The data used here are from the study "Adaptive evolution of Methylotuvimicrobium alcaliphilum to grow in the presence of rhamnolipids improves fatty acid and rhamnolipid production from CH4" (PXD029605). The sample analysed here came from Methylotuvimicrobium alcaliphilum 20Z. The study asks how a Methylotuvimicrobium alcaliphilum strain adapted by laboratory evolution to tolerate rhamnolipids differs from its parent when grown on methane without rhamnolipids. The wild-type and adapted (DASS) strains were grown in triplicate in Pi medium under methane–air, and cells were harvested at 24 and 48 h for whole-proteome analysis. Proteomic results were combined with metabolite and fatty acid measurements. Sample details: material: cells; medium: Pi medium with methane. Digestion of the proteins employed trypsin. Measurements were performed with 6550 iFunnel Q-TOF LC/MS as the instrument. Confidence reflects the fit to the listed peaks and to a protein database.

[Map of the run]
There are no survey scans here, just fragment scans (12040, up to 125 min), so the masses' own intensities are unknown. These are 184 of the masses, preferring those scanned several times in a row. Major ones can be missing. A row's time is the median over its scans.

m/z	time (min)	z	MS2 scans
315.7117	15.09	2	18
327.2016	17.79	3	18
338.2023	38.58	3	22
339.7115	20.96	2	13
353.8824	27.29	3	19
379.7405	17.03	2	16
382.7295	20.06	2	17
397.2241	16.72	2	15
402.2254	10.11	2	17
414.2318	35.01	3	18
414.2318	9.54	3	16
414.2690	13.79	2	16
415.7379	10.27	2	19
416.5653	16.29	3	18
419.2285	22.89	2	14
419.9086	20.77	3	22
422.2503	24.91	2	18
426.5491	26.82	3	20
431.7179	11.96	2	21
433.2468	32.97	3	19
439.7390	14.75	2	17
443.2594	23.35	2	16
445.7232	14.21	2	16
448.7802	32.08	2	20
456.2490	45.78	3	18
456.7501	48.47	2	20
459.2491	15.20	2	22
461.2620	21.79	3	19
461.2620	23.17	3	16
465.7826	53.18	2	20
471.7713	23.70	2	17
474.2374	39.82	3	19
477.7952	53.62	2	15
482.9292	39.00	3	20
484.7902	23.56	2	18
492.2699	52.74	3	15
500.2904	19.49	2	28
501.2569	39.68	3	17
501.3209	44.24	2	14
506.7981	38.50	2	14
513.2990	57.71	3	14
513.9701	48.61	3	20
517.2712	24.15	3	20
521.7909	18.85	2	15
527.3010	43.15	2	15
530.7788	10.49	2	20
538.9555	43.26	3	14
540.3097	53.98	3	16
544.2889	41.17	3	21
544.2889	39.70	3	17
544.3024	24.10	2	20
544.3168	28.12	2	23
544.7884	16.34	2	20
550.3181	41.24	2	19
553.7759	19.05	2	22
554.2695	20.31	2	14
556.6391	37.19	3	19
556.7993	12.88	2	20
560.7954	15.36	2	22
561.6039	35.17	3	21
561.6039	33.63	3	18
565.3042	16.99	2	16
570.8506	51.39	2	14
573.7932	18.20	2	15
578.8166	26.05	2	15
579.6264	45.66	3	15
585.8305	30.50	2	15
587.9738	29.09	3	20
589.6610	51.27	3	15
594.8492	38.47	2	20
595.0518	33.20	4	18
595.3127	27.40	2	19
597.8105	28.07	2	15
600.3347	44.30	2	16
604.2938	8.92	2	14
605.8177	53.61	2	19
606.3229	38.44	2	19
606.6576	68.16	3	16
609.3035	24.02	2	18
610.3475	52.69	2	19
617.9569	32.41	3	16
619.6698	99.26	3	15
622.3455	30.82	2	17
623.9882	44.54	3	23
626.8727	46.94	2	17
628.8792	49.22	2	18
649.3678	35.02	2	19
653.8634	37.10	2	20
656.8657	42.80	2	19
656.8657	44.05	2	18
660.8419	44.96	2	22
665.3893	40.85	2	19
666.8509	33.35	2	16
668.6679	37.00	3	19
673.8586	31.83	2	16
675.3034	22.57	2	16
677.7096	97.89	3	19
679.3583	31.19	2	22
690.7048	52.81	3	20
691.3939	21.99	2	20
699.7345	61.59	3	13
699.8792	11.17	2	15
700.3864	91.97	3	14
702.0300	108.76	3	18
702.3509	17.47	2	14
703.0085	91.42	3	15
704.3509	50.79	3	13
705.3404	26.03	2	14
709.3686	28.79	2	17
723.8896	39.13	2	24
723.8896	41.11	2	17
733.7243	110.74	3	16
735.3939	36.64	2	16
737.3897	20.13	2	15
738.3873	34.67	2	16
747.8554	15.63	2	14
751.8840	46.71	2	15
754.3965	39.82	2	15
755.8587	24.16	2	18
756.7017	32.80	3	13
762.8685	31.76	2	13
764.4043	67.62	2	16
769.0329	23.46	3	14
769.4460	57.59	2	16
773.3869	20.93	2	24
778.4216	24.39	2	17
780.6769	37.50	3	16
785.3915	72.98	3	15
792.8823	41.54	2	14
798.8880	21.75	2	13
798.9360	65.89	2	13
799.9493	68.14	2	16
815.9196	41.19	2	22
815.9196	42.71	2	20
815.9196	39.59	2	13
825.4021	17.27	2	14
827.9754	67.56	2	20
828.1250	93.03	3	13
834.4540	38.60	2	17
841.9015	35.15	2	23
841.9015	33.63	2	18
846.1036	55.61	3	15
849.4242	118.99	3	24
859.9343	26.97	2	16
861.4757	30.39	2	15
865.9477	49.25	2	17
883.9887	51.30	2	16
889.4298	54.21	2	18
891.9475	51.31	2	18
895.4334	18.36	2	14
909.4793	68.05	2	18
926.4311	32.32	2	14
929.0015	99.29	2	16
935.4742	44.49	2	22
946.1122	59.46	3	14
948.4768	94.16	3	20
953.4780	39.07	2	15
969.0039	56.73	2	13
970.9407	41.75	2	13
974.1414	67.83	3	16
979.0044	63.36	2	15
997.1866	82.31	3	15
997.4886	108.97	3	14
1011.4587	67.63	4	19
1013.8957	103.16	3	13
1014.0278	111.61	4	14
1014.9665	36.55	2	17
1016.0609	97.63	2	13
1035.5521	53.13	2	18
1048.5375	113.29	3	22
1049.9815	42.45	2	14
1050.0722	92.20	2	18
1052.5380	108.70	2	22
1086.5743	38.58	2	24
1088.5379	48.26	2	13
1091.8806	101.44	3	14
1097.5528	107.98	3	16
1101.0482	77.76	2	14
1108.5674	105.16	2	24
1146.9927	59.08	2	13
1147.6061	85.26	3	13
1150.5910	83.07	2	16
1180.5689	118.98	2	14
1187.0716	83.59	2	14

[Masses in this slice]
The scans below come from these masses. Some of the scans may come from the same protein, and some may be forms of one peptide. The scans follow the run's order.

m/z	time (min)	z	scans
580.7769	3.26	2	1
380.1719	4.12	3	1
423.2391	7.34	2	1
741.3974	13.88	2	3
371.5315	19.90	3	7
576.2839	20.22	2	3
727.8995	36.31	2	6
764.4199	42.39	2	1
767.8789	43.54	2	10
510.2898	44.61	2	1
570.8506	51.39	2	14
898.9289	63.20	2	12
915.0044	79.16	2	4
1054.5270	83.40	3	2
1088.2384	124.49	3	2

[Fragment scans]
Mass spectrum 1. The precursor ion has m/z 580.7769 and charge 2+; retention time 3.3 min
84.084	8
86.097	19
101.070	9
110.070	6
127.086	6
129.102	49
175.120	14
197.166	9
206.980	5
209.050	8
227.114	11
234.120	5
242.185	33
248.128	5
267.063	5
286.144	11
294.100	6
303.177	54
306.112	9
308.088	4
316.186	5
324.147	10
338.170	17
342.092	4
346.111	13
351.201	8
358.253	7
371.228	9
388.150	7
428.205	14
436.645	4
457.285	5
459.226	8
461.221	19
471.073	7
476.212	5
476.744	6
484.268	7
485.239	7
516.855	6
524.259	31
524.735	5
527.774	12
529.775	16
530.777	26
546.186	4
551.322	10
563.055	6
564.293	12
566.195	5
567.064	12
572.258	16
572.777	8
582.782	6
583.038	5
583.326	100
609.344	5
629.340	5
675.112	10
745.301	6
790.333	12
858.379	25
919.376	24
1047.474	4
What it could be:
* LKEEQDDQR, 99%
From: Chaperone protein HtpG (htpG, G4SUC0)
Fragment ions: 86.097 is immonium L/I; 101.070 is immonium Q; 175.120 is y1; 242.185 is b2; 303.177 is y2; 371.228 is b3; 790.333 is y6; 858.379 is b7; 919.376 is y7; 1047.474 is y8

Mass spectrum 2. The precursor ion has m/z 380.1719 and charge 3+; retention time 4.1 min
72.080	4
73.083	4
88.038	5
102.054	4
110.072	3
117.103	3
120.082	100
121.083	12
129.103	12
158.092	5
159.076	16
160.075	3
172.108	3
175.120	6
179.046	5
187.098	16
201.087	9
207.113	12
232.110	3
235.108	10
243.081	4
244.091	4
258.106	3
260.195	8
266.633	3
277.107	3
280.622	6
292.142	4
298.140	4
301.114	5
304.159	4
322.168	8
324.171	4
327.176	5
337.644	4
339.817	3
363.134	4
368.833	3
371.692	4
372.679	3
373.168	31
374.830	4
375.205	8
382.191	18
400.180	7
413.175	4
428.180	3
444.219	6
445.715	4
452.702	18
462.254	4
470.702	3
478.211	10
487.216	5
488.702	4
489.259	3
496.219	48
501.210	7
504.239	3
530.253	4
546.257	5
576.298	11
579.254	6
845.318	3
What it could be:
* FSSTHTDSEK, 85%
From: Chaperone protein HtpG (htpG, G4SUC0)
Fragment ions: 88.038 is immonium D; 102.054 is immonium E; 110.072 is immonium H; 120.082 is immonium F; 121.083 is immonium F M+1; 129.103 is y1-H2O; 207.113 is a2; 235.108 is b2; 280.622 is b5²⁺; 400.180 is y7-H2O²⁺; 413.175 is internal SSTH; 452.702 is y8²⁺; 478.211 is y4; 487.216 is y9-H2O²⁺; 496.219 is y9²⁺; 579.254 is y5

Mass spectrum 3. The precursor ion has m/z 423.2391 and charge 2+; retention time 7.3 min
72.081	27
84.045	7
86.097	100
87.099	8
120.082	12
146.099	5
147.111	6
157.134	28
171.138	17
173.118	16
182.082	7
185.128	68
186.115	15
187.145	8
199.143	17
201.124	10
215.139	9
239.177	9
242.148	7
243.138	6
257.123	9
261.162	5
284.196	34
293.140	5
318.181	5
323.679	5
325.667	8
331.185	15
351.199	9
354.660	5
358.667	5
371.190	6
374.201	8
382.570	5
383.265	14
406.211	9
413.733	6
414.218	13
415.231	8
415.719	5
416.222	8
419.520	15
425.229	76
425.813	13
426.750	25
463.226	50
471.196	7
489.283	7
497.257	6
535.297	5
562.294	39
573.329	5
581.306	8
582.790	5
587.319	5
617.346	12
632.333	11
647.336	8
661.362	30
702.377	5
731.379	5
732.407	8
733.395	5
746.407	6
What it could be:
* IAVVGSSGR, 90%
From: 4-hydroxy-tetrahydrodipicolinate reductase (dapB, G4T2C7)
Fragment ions: 72.081 is immonium V; 86.097 is immonium L/I; 87.099 is immonium L/I M+1; 157.134 is a2; 185.128 is b2; 199.143 is internal VV; 284.196 is b3; 331.185 is y7²⁺; 383.265 is b4; 463.226 is y5; 562.294 is y6; 661.362 is y7

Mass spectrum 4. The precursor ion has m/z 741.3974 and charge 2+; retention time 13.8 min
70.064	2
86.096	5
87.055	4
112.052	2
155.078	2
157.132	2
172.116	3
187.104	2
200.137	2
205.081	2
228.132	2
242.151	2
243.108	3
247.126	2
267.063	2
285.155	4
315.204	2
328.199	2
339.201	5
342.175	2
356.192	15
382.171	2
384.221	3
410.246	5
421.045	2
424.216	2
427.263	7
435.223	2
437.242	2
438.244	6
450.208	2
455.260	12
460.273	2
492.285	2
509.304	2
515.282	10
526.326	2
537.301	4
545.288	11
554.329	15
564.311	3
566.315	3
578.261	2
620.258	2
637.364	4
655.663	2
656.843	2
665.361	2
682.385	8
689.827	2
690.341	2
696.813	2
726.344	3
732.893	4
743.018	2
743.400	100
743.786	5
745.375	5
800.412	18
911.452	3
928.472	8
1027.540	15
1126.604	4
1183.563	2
What it could be:
* IGNAVVQPGGEEAIK, 90%
From: Membrane protein (MEALZ_0244, G4SW23)
Fragment ions: 70.064 is immonium P; 86.096 is immonium L/I; 87.055 is immonium N; 243.108 is internal GNA; 285.155 is b3; 328.199 is a4; 342.175 is internal GNAV; 356.192 is b4; 384.221 is internal NAVV; 427.263 is a5; 455.260 is b5; 460.273 is y4; 537.301 is b6-NH3; 554.329 is b6; 665.361 is b7-NH3; 682.385 is b7; 732.893 is p-NH3²⁺; 800.412 is y8; 911.452 is y9-NH3; 928.472 is y9; 1027.540 is y10; 1126.604 is y11

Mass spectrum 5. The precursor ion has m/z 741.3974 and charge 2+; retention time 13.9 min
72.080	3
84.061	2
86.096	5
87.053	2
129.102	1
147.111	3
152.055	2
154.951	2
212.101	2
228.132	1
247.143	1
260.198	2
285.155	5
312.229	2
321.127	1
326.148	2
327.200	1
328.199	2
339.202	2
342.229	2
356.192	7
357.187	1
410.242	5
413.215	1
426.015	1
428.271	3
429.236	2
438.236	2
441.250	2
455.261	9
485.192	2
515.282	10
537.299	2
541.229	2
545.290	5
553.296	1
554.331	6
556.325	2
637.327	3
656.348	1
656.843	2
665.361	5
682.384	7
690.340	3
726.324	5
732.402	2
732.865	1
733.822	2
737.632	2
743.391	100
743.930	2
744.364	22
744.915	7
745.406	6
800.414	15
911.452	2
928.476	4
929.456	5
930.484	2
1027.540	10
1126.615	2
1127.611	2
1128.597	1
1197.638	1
The same precursor as scan 4 and at about the same time. The peaks in common include that scan's b4, b5, b6, b7, y8, y9, y10 and y11.
What it could be:
* IGNAVVQPGGEEAIK, 98%
From: Membrane protein (MEALZ_0244, G4SW23)
Fragment ions: 72.080 is immonium V; 86.096 is immonium L/I; 129.102 is y1-H2O; 147.111 is y1; 212.101 is internal PGG; 260.198 is y2; 285.155 is b3; 327.200 is internal VVQ; 328.199 is a4; 356.192 is b4; 438.236 is b5-NH3; 455.261 is b5; 537.299 is b6-NH3; 554.331 is b6; 656.348 is y13²⁺; 665.361 is b7-NH3; 682.384 is b7; 732.402 is p-H2O²⁺; 800.414 is y8; 911.452 is y9-NH3; 928.476 is y9; 1027.540 is y10; 1126.615 is y11; 1127.611 is y11 M+1; 1197.638 is y12

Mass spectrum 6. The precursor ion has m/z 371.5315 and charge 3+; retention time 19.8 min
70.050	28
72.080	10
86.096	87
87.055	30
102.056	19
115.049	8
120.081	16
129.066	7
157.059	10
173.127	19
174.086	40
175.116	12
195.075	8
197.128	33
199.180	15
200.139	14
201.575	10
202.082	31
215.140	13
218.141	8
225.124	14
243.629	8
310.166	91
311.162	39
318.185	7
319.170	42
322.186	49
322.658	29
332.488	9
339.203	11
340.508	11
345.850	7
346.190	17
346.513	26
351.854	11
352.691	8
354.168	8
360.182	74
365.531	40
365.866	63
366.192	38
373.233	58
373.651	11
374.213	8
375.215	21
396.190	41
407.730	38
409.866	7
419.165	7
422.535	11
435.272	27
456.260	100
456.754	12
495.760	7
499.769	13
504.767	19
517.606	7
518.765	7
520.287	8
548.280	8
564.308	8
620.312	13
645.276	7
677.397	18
What it could be:
* NSPHLEIFR, 99%
From: Chaperone protein HtpG (htpG, G4SUC0)
Fragment ions: 86.096 is immonium L/I; 87.055 is a1; 102.056 is immonium E; 120.081 is immonium F; 174.086 is a2; 175.116 is y1; 202.082 is b2; 218.141 is y3²⁺; 322.186 is y2; 339.203 is y5²⁺; 365.531 is p-H2O³⁺; 407.730 is y6²⁺; 419.165 is b4-NH3; 435.272 is y3; 456.260 is y7²⁺; 499.769 is y8²⁺; 564.308 is y4; 677.397 is y5

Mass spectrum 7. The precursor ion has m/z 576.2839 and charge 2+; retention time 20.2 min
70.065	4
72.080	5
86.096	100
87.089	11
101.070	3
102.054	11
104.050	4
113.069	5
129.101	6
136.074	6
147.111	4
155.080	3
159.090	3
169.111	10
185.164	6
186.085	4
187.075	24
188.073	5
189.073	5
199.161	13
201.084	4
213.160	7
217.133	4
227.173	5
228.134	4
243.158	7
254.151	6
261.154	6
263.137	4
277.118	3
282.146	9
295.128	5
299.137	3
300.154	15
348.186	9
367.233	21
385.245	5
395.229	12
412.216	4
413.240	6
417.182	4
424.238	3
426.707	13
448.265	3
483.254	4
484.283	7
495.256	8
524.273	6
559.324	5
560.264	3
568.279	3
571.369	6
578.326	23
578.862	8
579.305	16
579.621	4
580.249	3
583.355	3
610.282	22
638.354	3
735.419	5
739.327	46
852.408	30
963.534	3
What it could be:
* EGIIEDFSNK, 90%
From: Chaperone protein HtpG (htpG, G4SUC0)
Fragment ions: 86.096 is immonium L/I; 102.054 is a1; 129.101 is y1-H2O; 147.111 is y1; 227.173 is internal II; 261.154 is y2; 282.146 is b3-H2O; 300.154 is b3; 348.186 is y3; 385.245 is a4; 395.229 is b4-H2O; 413.240 is b4; 426.707 is y7²⁺; 483.254 is y8²⁺; 495.256 is y4; 524.273 is b5-H2O; 610.282 is y5; 739.327 is y6; 852.408 is y7

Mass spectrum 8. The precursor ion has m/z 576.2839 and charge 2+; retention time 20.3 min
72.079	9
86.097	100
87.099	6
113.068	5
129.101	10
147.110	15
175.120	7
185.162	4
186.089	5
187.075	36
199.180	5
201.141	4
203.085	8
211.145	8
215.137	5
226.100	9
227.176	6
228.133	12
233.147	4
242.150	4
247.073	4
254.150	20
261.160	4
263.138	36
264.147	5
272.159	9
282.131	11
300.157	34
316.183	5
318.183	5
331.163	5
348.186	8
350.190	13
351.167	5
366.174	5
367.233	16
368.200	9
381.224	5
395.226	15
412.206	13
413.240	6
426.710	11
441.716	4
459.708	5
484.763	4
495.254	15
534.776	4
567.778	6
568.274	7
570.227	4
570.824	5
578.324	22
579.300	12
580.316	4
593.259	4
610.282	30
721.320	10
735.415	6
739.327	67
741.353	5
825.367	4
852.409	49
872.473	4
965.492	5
The same precursor as scan 7 and at about the same time. Recurring here: scan 7's y1, y2, y3, y4, y5, y6, y7 and y7²⁺.
What it could be:
* EGIIEDFSNK, 90%
From: Chaperone protein HtpG (htpG, G4SUC0)
Fragment ions: 86.097 is immonium L/I; 129.101 is y1-H2O; 147.110 is y1; 199.180 is internal II-CO; 227.176 is internal II; 261.160 is y2; 272.159 is a3; 300.157 is b3; 331.163 is y3-NH3; 348.186 is y3; 395.226 is b4-H2O; 413.240 is b4; 426.710 is y7²⁺; 495.254 is y4; 567.778 is p-NH3²⁺; 593.259 is y5-NH3; 610.282 is y5; 721.320 is y6-H2O; 739.327 is y6; 852.409 is y7; 965.492 is y8

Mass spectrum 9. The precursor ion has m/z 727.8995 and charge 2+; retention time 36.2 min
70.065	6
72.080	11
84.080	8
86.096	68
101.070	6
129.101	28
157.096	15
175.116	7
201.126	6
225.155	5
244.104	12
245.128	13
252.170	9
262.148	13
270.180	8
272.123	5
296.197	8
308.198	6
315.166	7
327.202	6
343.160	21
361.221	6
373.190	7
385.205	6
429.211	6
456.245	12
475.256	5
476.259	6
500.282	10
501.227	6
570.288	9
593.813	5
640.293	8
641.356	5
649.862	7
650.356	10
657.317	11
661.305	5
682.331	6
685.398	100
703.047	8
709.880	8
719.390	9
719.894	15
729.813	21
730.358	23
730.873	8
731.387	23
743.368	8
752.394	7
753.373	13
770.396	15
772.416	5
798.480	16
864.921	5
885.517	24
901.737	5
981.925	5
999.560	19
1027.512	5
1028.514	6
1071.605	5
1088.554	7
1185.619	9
What it could be:
* GVIDANSLPLNVSR, 99%
From: Chaperone protein HtpG (htpG, G4SUC0)
Fragment ions: 70.065 is immonium P; 72.080 is immonium V; 86.096 is immonium L/I; 129.101 is a2; 157.096 is b2; 175.116 is y1; 245.128 is y2-NH3; 252.170 is b3-H2O; 262.148 is y2; 270.180 is b3; 315.166 is internal NSL; 327.202 is internal LNV; 361.221 is y3; 385.205 is b4; 456.245 is b5; 475.256 is y4; 500.282 is y9²⁺; 570.288 is b6; 640.293 is b7-NH3; 641.356 is y12-NH3²⁺; 649.862 is y12²⁺; 657.317 is b7; 685.398 is y6; 719.390 is p-NH3²⁺; 719.894 is p-NH3²⁺ M+1; 752.394 is b8-H2O; 753.373 is b8-NH3; 770.396 is b8; 798.480 is y7; 885.517 is y8; 999.560 is y9; 1185.619 is y11

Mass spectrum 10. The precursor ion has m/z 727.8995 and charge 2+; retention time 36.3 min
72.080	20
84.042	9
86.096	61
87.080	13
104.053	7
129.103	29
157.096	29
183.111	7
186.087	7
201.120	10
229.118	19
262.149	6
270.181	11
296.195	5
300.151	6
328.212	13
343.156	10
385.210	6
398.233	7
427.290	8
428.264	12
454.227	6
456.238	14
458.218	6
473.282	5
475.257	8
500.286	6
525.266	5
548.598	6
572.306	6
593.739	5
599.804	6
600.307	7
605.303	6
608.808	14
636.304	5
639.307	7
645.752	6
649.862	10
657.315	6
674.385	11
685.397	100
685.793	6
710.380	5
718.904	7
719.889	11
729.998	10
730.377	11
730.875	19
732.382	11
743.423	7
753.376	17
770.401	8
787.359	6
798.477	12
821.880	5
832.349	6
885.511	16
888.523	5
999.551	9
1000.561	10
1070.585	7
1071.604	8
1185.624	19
Same precursor as scan 9 and at about the same time. Shared peaks include that scan's y4, y6, y7, y8, y9, y9²⁺, y11 and y12²⁺.
What it could be:
* GVIDANSLPLNVSR, 99%
From: Chaperone protein HtpG (htpG, G4SUC0)
Fragment ions: 72.080 is immonium V; 86.096 is immonium L/I; 129.103 is a2; 157.096 is b2; 186.087 is internal AN; 229.118 is internal ID; 262.149 is y2; 270.181 is b3; 300.151 is internal IDA; 385.210 is b4; 456.238 is b5; 475.257 is y4; 500.286 is y9²⁺; 639.307 is b7-H2O; 649.862 is y12²⁺; 657.315 is b7; 685.397 is y6; 718.904 is p-H2O²⁺; 753.376 is b8-NH3; 770.401 is b8; 798.477 is y7; 885.511 is y8; 999.551 is y9; 1000.561 is y9 M+1; 1070.585 is y10; 1185.624 is y11

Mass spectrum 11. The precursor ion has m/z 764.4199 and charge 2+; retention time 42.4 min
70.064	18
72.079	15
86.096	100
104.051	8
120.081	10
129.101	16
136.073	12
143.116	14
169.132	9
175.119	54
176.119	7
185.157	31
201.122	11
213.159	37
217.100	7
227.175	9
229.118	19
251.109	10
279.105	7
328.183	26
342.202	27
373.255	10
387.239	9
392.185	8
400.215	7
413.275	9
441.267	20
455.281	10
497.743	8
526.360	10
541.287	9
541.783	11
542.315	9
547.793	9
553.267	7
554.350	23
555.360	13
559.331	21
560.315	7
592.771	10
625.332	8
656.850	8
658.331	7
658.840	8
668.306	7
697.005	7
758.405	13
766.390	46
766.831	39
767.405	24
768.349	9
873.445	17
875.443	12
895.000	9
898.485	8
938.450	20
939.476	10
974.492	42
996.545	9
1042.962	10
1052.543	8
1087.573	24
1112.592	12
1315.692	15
What it could be:
* LVDLLTDQADAVVR, 99%
From: Adenylosuccinate synthetase (purA, G4T2J5)
Fragment ions: 72.079 is immonium V; 86.096 is immonium L/I; 175.119 is y1; 201.122 is internal DL-CO; 213.159 is b2; 227.175 is internal LL; 229.118 is internal DL; 328.183 is b3; 342.202 is internal DLL; 373.255 is y3; 413.275 is a4; 441.267 is b4; 526.360 is a5; 554.350 is b5; 559.331 is y5; 758.405 is y7; 873.445 is y8; 898.485 is b8; 974.492 is y9; 1087.573 is y10; 1315.692 is y12

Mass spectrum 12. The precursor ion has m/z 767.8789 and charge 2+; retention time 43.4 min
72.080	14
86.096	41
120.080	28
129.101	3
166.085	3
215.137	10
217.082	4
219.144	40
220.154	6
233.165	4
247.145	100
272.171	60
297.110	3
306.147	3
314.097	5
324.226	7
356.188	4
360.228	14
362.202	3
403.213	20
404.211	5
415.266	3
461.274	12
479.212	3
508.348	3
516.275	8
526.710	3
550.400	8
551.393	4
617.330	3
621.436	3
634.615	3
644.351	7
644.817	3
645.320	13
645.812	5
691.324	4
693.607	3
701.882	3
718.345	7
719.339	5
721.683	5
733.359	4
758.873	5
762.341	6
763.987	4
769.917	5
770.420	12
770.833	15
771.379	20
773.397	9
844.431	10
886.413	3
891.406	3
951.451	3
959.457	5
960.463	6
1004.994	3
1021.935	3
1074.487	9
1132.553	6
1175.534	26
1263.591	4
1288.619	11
What it could be:
* VFITDDAEQLMPR, 99%
From: Chaperone protein HtpG (htpG, G4SUC0)
Fragment ions: 72.080 is immonium V; 86.096 is immonium L/I; 120.080 is immonium F; 215.137 is internal IT; 217.082 is internal TD; 247.145 is b2; 272.171 is y2; 360.228 is b3; 403.213 is y3; 461.274 is b4; 644.351 is y5; 644.817 is y11²⁺; 691.324 is b6; 718.345 is y12²⁺; 758.873 is p-H2O²⁺; 773.397 is y6; 844.431 is y7; 891.406 is b8; 959.457 is y8; 960.463 is y8 M+1; 1074.487 is y9; 1132.553 is b10; 1175.534 is y10; 1263.591 is b11; 1288.619 is y11

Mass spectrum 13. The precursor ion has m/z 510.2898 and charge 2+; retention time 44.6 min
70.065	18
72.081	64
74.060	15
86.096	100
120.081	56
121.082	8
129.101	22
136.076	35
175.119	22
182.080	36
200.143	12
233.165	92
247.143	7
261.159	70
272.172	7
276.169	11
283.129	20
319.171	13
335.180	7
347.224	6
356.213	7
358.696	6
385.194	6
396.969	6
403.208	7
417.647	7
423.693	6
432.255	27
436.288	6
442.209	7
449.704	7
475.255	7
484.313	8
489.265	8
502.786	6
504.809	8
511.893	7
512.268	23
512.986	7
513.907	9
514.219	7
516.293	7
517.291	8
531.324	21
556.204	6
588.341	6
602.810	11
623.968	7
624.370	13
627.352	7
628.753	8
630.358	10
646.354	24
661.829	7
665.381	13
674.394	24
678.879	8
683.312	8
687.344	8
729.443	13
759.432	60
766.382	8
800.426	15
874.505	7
What it could be:
* FLLDVIGSR, 90%
From: Uncharacterized protein (MEALZ_3243, G4T497)
Fragment ions: 72.081 is immonium V; 86.096 is immonium L/I; 120.081 is immonium F; 121.082 is immonium F M+1; 175.119 is y1; 233.165 is a2; 261.159 is b2; 319.171 is y3; 432.255 is y4; 489.265 is b4; 531.324 is y5; 588.341 is b5; 646.354 is y6; 759.432 is y7

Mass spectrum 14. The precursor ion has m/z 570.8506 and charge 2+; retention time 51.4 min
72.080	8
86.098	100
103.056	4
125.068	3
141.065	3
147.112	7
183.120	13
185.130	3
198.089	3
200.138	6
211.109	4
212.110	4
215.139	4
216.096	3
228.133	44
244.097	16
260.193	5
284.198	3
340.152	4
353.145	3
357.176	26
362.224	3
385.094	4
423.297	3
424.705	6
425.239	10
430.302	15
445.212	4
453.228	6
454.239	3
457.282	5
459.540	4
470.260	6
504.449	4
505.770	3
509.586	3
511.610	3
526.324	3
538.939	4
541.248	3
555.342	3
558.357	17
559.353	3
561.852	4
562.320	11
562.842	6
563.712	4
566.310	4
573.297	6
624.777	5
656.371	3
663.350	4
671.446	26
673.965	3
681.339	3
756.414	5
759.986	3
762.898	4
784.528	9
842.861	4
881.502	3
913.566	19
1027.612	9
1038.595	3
What it could be:
* LNELLQGLLK, 99%
From: Chaperone protein HtpG (htpG, G4SUC0)
Fragment ions: 86.098 is immonium L/I; 147.112 is y1; 200.138 is a2; 211.109 is b2-NH3; 228.133 is b2; 260.193 is y2; 284.198 is internal GLL; 340.152 is b3-NH3; 357.176 is b3; 430.302 is y4; 453.228 is b4-NH3; 457.282 is y8²⁺; 470.260 is b4; 558.357 is y5; 561.852 is p-H2O²⁺; 566.310 is b5-NH3; 671.446 is y6; 784.528 is y7; 881.502 is b8; 913.566 is y8; 1027.612 is y9

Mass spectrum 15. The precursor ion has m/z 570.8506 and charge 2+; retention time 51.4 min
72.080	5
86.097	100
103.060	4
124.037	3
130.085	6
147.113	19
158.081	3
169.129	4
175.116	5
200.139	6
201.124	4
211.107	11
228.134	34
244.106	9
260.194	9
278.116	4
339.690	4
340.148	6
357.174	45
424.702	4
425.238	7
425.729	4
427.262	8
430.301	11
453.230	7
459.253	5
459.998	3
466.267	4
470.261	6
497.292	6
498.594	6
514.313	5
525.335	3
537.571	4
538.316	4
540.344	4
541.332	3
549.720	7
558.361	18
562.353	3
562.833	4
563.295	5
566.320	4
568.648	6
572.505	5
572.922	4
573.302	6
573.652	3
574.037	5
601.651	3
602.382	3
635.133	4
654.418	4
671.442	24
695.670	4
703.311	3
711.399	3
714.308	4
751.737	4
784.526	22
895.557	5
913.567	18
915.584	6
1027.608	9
Same precursor as scan 14 and at about the same time. Shared peaks include that scan's y1, y2, y4, y5, y6, y7, y8 and y9.
What it could be:
* LNELLQGLLK, 99%
From: Chaperone protein HtpG (htpG, G4SUC0)
Fragment ions: 86.097 is immonium L/I; 130.085 is y1-NH3; 147.113 is y1; 200.139 is a2; 211.107 is b2-NH3; 228.134 is b2; 260.194 is y2; 340.148 is b3-NH3; 357.174 is b3; 430.301 is y4; 453.230 is b4-NH3; 470.261 is b4; 514.313 is y9²⁺; 541.332 is y5-NH3; 558.361 is y5; 566.320 is b5-NH3; 654.418 is y6-NH3; 671.442 is y6; 711.399 is b6; 784.526 is y7; 895.557 is y8-H2O; 913.567 is y8; 1027.608 is y9

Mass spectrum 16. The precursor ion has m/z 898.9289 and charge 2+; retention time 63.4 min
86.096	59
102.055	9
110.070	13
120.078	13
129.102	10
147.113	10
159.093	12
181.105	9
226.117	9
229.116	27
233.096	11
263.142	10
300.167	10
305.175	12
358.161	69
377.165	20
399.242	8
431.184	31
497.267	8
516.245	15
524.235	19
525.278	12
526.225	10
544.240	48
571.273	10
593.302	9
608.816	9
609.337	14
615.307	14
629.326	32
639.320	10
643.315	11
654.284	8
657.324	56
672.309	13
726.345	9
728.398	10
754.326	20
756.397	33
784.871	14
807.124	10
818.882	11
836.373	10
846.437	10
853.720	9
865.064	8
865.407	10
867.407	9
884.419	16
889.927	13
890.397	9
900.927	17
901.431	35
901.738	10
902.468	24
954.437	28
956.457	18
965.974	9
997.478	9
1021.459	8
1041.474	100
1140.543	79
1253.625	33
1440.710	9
What it could be:
* IDEWLVSSLTEFDDK, 99%
From: Chaperone protein HtpG (htpG, G4SUC0)
Fragment ions: 86.096 is immonium L/I; 102.055 is immonium E; 120.078 is immonium F; 129.102 is y1-H2O; 147.113 is y1; 159.093 is immonium W; 229.116 is b2; 358.161 is b3; 377.165 is y3; 399.242 is internal WLV; 516.245 is a4; 524.235 is y4; 526.225 is b4-H2O; 544.240 is b4; 629.326 is a5; 639.320 is b5-H2O; 657.324 is b5; 728.398 is a6; 754.326 is y6; 756.397 is b6; 784.871 is y13²⁺; 867.407 is y7; 889.927 is p-H2O²⁺; 954.437 is y8; 1041.474 is y9; 1140.543 is y10; 1253.625 is y11

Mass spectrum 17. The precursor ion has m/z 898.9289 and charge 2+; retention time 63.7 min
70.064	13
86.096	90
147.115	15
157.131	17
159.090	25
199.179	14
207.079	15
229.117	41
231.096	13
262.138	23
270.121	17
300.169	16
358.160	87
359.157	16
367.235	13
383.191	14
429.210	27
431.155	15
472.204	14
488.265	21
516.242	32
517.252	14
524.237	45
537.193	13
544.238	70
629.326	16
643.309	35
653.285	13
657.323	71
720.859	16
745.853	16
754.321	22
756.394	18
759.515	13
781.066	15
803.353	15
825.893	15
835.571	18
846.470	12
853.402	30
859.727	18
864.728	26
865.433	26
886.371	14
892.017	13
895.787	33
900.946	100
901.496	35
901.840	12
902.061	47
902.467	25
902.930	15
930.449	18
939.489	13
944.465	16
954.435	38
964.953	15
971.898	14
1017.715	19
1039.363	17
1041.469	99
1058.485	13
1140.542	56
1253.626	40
The same precursor as scan 16 and at about the same time. Shared peaks include that scan's b6, y1, y4, y6, y8, y9, y10 and y11.
What it could be:
* IDEWLVSSLTEFDDK, 99%
From: Chaperone protein HtpG (htpG, G4SUC0)
Fragment ions: 86.096 is immonium L/I; 147.115 is y1; 159.090 is immonium W; 229.117 is b2; 231.096 is internal TE; 262.138 is y2; 300.169 is internal WL; 358.160 is b3; 359.157 is y3-H2O; 429.210 is internal EWL; 431.155 is internal DEW; 516.242 is a4; 524.237 is y4; 544.238 is b4; 629.326 is a5; 653.285 is y5; 657.323 is b5; 754.321 is y6; 756.394 is b6; 930.449 is b8; 954.435 is y8; 1041.469 is y9; 1140.542 is y10; 1253.626 is y11

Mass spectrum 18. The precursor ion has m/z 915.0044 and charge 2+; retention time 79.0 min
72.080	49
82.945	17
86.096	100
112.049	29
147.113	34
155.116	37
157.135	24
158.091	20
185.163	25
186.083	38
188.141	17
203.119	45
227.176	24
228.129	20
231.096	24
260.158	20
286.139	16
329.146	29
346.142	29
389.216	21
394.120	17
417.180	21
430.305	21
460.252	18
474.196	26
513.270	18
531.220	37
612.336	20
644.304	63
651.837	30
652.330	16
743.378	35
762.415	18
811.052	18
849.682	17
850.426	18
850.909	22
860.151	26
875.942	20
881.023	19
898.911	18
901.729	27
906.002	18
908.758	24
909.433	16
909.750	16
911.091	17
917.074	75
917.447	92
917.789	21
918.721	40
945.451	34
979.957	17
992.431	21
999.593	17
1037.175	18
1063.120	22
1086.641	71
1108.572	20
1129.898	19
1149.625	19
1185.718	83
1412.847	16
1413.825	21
What it could be:
* VMDAGGLVSDDIILGLIK, 99%
From: Adenylate kinase (adk, G4SVV7)
Fragment ions: 72.080 is immonium V; 86.096 is immonium L/I; 147.113 is y1; 203.119 is a2; 346.142 is b3; 417.180 is b4; 430.305 is y4; 474.196 is b5; 531.220 is b6; 644.304 is b7; 743.378 is b8; 906.002 is p-H2O²⁺; 945.451 is b10; 999.593 is y9; 1086.641 is y10; 1185.718 is y11; 1412.847 is y14

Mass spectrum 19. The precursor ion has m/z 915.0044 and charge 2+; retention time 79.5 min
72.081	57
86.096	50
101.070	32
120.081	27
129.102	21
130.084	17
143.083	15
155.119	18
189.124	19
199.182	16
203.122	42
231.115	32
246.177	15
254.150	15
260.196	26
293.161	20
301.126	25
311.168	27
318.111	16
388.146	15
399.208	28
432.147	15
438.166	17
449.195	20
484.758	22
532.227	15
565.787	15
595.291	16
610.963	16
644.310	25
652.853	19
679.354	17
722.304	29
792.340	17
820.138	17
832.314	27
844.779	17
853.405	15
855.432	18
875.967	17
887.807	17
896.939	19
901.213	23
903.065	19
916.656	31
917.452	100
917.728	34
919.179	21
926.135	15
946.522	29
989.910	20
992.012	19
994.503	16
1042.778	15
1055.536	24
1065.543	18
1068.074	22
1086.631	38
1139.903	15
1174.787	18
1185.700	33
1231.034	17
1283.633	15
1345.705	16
Same precursor as scan 18 and at about the same time. The peaks in common include scan 18's b7, y10 and y11.
What it could be:
* VMDAGGLVSDDIILGLIK, 60%
From: Adenylate kinase (adk, G4SVV7), if the peptide is right
Fragment ions: 72.081 is immonium V; 86.096 is immonium L/I; 129.102 is y1-H2O; 130.084 is y1-NH3; 203.122 is a2; 231.115 is b2; 260.196 is y2; 318.111 is internal MDA; 644.310 is b7; 1086.631 is y10; 1185.700 is y11

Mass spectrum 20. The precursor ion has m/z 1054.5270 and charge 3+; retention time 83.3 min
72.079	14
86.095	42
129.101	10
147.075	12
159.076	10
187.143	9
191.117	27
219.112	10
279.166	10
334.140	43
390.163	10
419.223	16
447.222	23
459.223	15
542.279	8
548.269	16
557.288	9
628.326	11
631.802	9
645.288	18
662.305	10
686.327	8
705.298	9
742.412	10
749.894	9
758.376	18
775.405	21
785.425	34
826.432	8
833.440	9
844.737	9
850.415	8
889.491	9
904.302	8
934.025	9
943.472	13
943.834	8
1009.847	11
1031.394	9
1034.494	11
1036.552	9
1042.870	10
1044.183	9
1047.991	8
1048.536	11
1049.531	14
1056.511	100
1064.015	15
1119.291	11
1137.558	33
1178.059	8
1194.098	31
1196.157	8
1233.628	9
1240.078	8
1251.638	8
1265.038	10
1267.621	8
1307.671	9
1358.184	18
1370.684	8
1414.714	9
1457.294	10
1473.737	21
What it could be:
* FADLTNILFDQAILSEGGQLDDPSAFVHK, 90%
From: Chaperone protein HtpG (htpG, G4SUC0)
Fragment ions: 72.079 is immonium V; 86.095 is immonium L/I; 129.101 is y1-H2O; 159.076 is internal SA; 191.117 is a2; 219.112 is b2; 334.140 is b3; 447.222 is b4; 548.269 is b5; 645.288 is b6-NH3; 662.305 is b6; 758.376 is b7-NH3; 775.405 is b7; 785.425 is y7; 850.415 is y16²⁺; 1048.536 is p-H2O³⁺; 1064.015 is y20²⁺; 1137.558 is y21²⁺; 1194.098 is y22²⁺; 1307.671 is y24²⁺; 1358.184 is y25²⁺; 1370.684 is y13; 1414.714 is y26²⁺

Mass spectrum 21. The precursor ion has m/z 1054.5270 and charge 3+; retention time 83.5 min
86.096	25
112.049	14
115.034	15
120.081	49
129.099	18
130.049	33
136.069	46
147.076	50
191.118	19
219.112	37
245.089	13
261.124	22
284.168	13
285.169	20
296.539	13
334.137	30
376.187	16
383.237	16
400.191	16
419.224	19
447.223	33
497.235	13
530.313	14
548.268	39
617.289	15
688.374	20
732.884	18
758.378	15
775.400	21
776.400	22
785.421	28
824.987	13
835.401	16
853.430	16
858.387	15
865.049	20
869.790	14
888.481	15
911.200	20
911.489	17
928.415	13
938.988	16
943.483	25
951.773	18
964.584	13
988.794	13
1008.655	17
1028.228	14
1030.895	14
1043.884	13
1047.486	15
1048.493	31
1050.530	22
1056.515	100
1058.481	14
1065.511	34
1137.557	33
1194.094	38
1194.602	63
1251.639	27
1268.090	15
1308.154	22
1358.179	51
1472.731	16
Same precursor as scan 20 and at about the same time. Shared peaks include that scan's b3, b4, b5, b7, y7, y21²⁺, y22²⁺ and y25²⁺.
What it could be:
* FADLTNILFDQAILSEGGQLDDPSAFVHK, 90%
From: Chaperone protein HtpG (htpG, G4SUC0)
Fragment ions: 86.096 is immonium L/I; 120.081 is immonium F; 191.118 is a2; 219.112 is b2; 284.168 is y2; 334.137 is b3; 376.187 is internal LFD; 383.237 is y3; 419.224 is a4; 447.223 is b4; 530.313 is y4; 548.268 is b5; 688.374 is y6; 758.378 is b7-NH3; 775.400 is b7; 785.421 is y7; 888.481 is b8; 943.483 is y26³⁺; 1137.557 is y21²⁺; 1194.094 is y22²⁺; 1194.602 is y22²⁺ M+1; 1358.179 is y25²⁺

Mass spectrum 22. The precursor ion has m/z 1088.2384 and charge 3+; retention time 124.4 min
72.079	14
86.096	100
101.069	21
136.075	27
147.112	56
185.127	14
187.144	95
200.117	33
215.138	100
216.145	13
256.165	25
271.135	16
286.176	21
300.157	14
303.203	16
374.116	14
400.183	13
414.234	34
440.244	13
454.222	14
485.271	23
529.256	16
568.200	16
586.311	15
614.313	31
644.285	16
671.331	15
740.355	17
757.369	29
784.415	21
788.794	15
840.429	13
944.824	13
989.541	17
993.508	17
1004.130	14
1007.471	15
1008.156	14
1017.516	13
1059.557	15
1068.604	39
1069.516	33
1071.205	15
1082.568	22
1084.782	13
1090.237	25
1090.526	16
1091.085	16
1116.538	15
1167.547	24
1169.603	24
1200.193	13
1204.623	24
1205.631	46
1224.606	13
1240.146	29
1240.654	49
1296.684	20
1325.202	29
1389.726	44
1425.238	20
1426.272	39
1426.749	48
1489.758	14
What it could be:
* TIAQAEGLAAMDIVIDHVIEIVVEDEEIVK, 90%
From: Adenylate kinase (adk, G4SVV7)
Fragment ions: 72.079 is immonium V; 86.096 is immonium L/I; 101.069 is immonium Q; 147.112 is y1; 185.127 is internal IA; 187.144 is a2; 215.138 is b2; 256.165 is internal LAA; 286.176 is b3; 300.157 is internal EGL; 374.116 is internal EDE; 400.183 is internal AQAE; 414.234 is b4; 485.271 is b5; 614.313 is b6; 671.331 is b7; 784.415 is b8; 989.541 is y17²⁺; 1059.557 is y9; 1082.568 is p-NH3³⁺; 1204.623 is y21²⁺; 1240.146 is y22²⁺; 1240.654 is y22²⁺ M+1; 1296.684 is y23²⁺; 1325.202 is y24²⁺; 1389.726 is y25²⁺; 1425.238 is y26²⁺

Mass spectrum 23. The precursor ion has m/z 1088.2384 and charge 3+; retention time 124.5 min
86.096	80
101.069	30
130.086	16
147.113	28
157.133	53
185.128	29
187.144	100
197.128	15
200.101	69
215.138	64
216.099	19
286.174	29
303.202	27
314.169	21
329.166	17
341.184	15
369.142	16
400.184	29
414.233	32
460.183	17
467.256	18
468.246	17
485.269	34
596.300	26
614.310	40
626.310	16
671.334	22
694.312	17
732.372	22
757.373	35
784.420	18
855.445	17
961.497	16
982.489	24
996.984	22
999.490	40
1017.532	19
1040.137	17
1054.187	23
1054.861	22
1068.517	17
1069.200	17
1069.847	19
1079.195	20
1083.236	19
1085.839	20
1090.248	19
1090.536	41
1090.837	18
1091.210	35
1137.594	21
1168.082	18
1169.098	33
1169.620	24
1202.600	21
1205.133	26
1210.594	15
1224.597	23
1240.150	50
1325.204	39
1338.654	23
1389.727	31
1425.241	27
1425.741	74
Same precursor as scan 22 and at about the same time. Recurring here: scan 22's b6, b7, b8, y1, y22²⁺, y24²⁺, y25²⁺ and y26²⁺.
What it could be:
* TIAQAEGLAAMDIVIDHVIEIVVEDEEIVK, 90%
From: Adenylate kinase (adk, G4SVV7)
Fragment ions: 86.096 is immonium L/I; 101.069 is immonium Q; 130.086 is y1-NH3; 147.113 is y1; 157.133 is internal IA-CO; 185.128 is internal IA; 187.144 is a2; 197.128 is b2-H2O; 200.101 is internal AQ; 215.138 is b2; 286.174 is b3; 400.184 is internal AQAE; 414.233 is b4; 467.256 is b5-H2O; 468.246 is b5-NH3; 485.269 is b5; 596.300 is b6-H2O; 614.310 is b6; 671.334 is b7; 732.372 is y6; 784.420 is b8; 855.445 is b9; 1169.098 is y20²⁺; 1240.150 is y22²⁺; 1325.204 is y24²⁺; 1389.727 is y25²⁺; 1425.241 is y26²⁺; 1425.741 is y26²⁺ M+1

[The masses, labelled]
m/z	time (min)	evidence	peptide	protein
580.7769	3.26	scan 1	LKEEQDDQR	htpG
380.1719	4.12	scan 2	FSSTHTDSEK	htpG
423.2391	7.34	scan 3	IAVVGSSGR	dapB
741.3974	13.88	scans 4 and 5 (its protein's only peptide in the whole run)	IGNAVVQPGGEEAIK	Membrane protein (G4SW23) (rests on one peptide)
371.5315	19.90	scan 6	NSPHLEIFR	htpG
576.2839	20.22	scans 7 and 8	EGIIEDFSNK	htpG
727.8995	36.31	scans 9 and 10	GVIDANSLPLNVSR	htpG
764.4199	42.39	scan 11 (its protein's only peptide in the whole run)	LVDLLTDQADAVVR	purA (rests on one peptide)
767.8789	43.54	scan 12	VFITDDAEQLMPR	htpG
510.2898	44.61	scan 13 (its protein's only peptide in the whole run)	FLLDVIGSR	Uncharacterized protein (G4T497) (rests on one peptide)
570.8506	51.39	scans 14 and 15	LNELLQGLLK	htpG
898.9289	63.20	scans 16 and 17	IDEWLVSSLTEFDDK	htpG
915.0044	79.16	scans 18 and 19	VMDAGGLVSDDIILGLIK	adk
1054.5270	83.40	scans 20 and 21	FADLTNILFDQAILSEGGQLDDPSAFVHK	htpG
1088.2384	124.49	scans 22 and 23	TIAQAEGLAAMDIVIDHVIEIVVEDEEIVK	adk

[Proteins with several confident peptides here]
- Scans 1, 2, 6, 7, 8, 9, 10, 12, 14, 15, 16, 17, 20 and 21: 9 peptides of Chaperone protein HtpG (htpG, G4SUC0). These scans cover residues 315-327, 334-347, 395-404, 413-422, 454-462, 475-489 and 592-639 of its 639 residues.
- Scans 18, 22 and 23: 2 peptides of Adenylate kinase (adk, G4SVV7). These scans cover residues 52-69 and 89-118 of its 212 residues. Scan 19 may belong here too.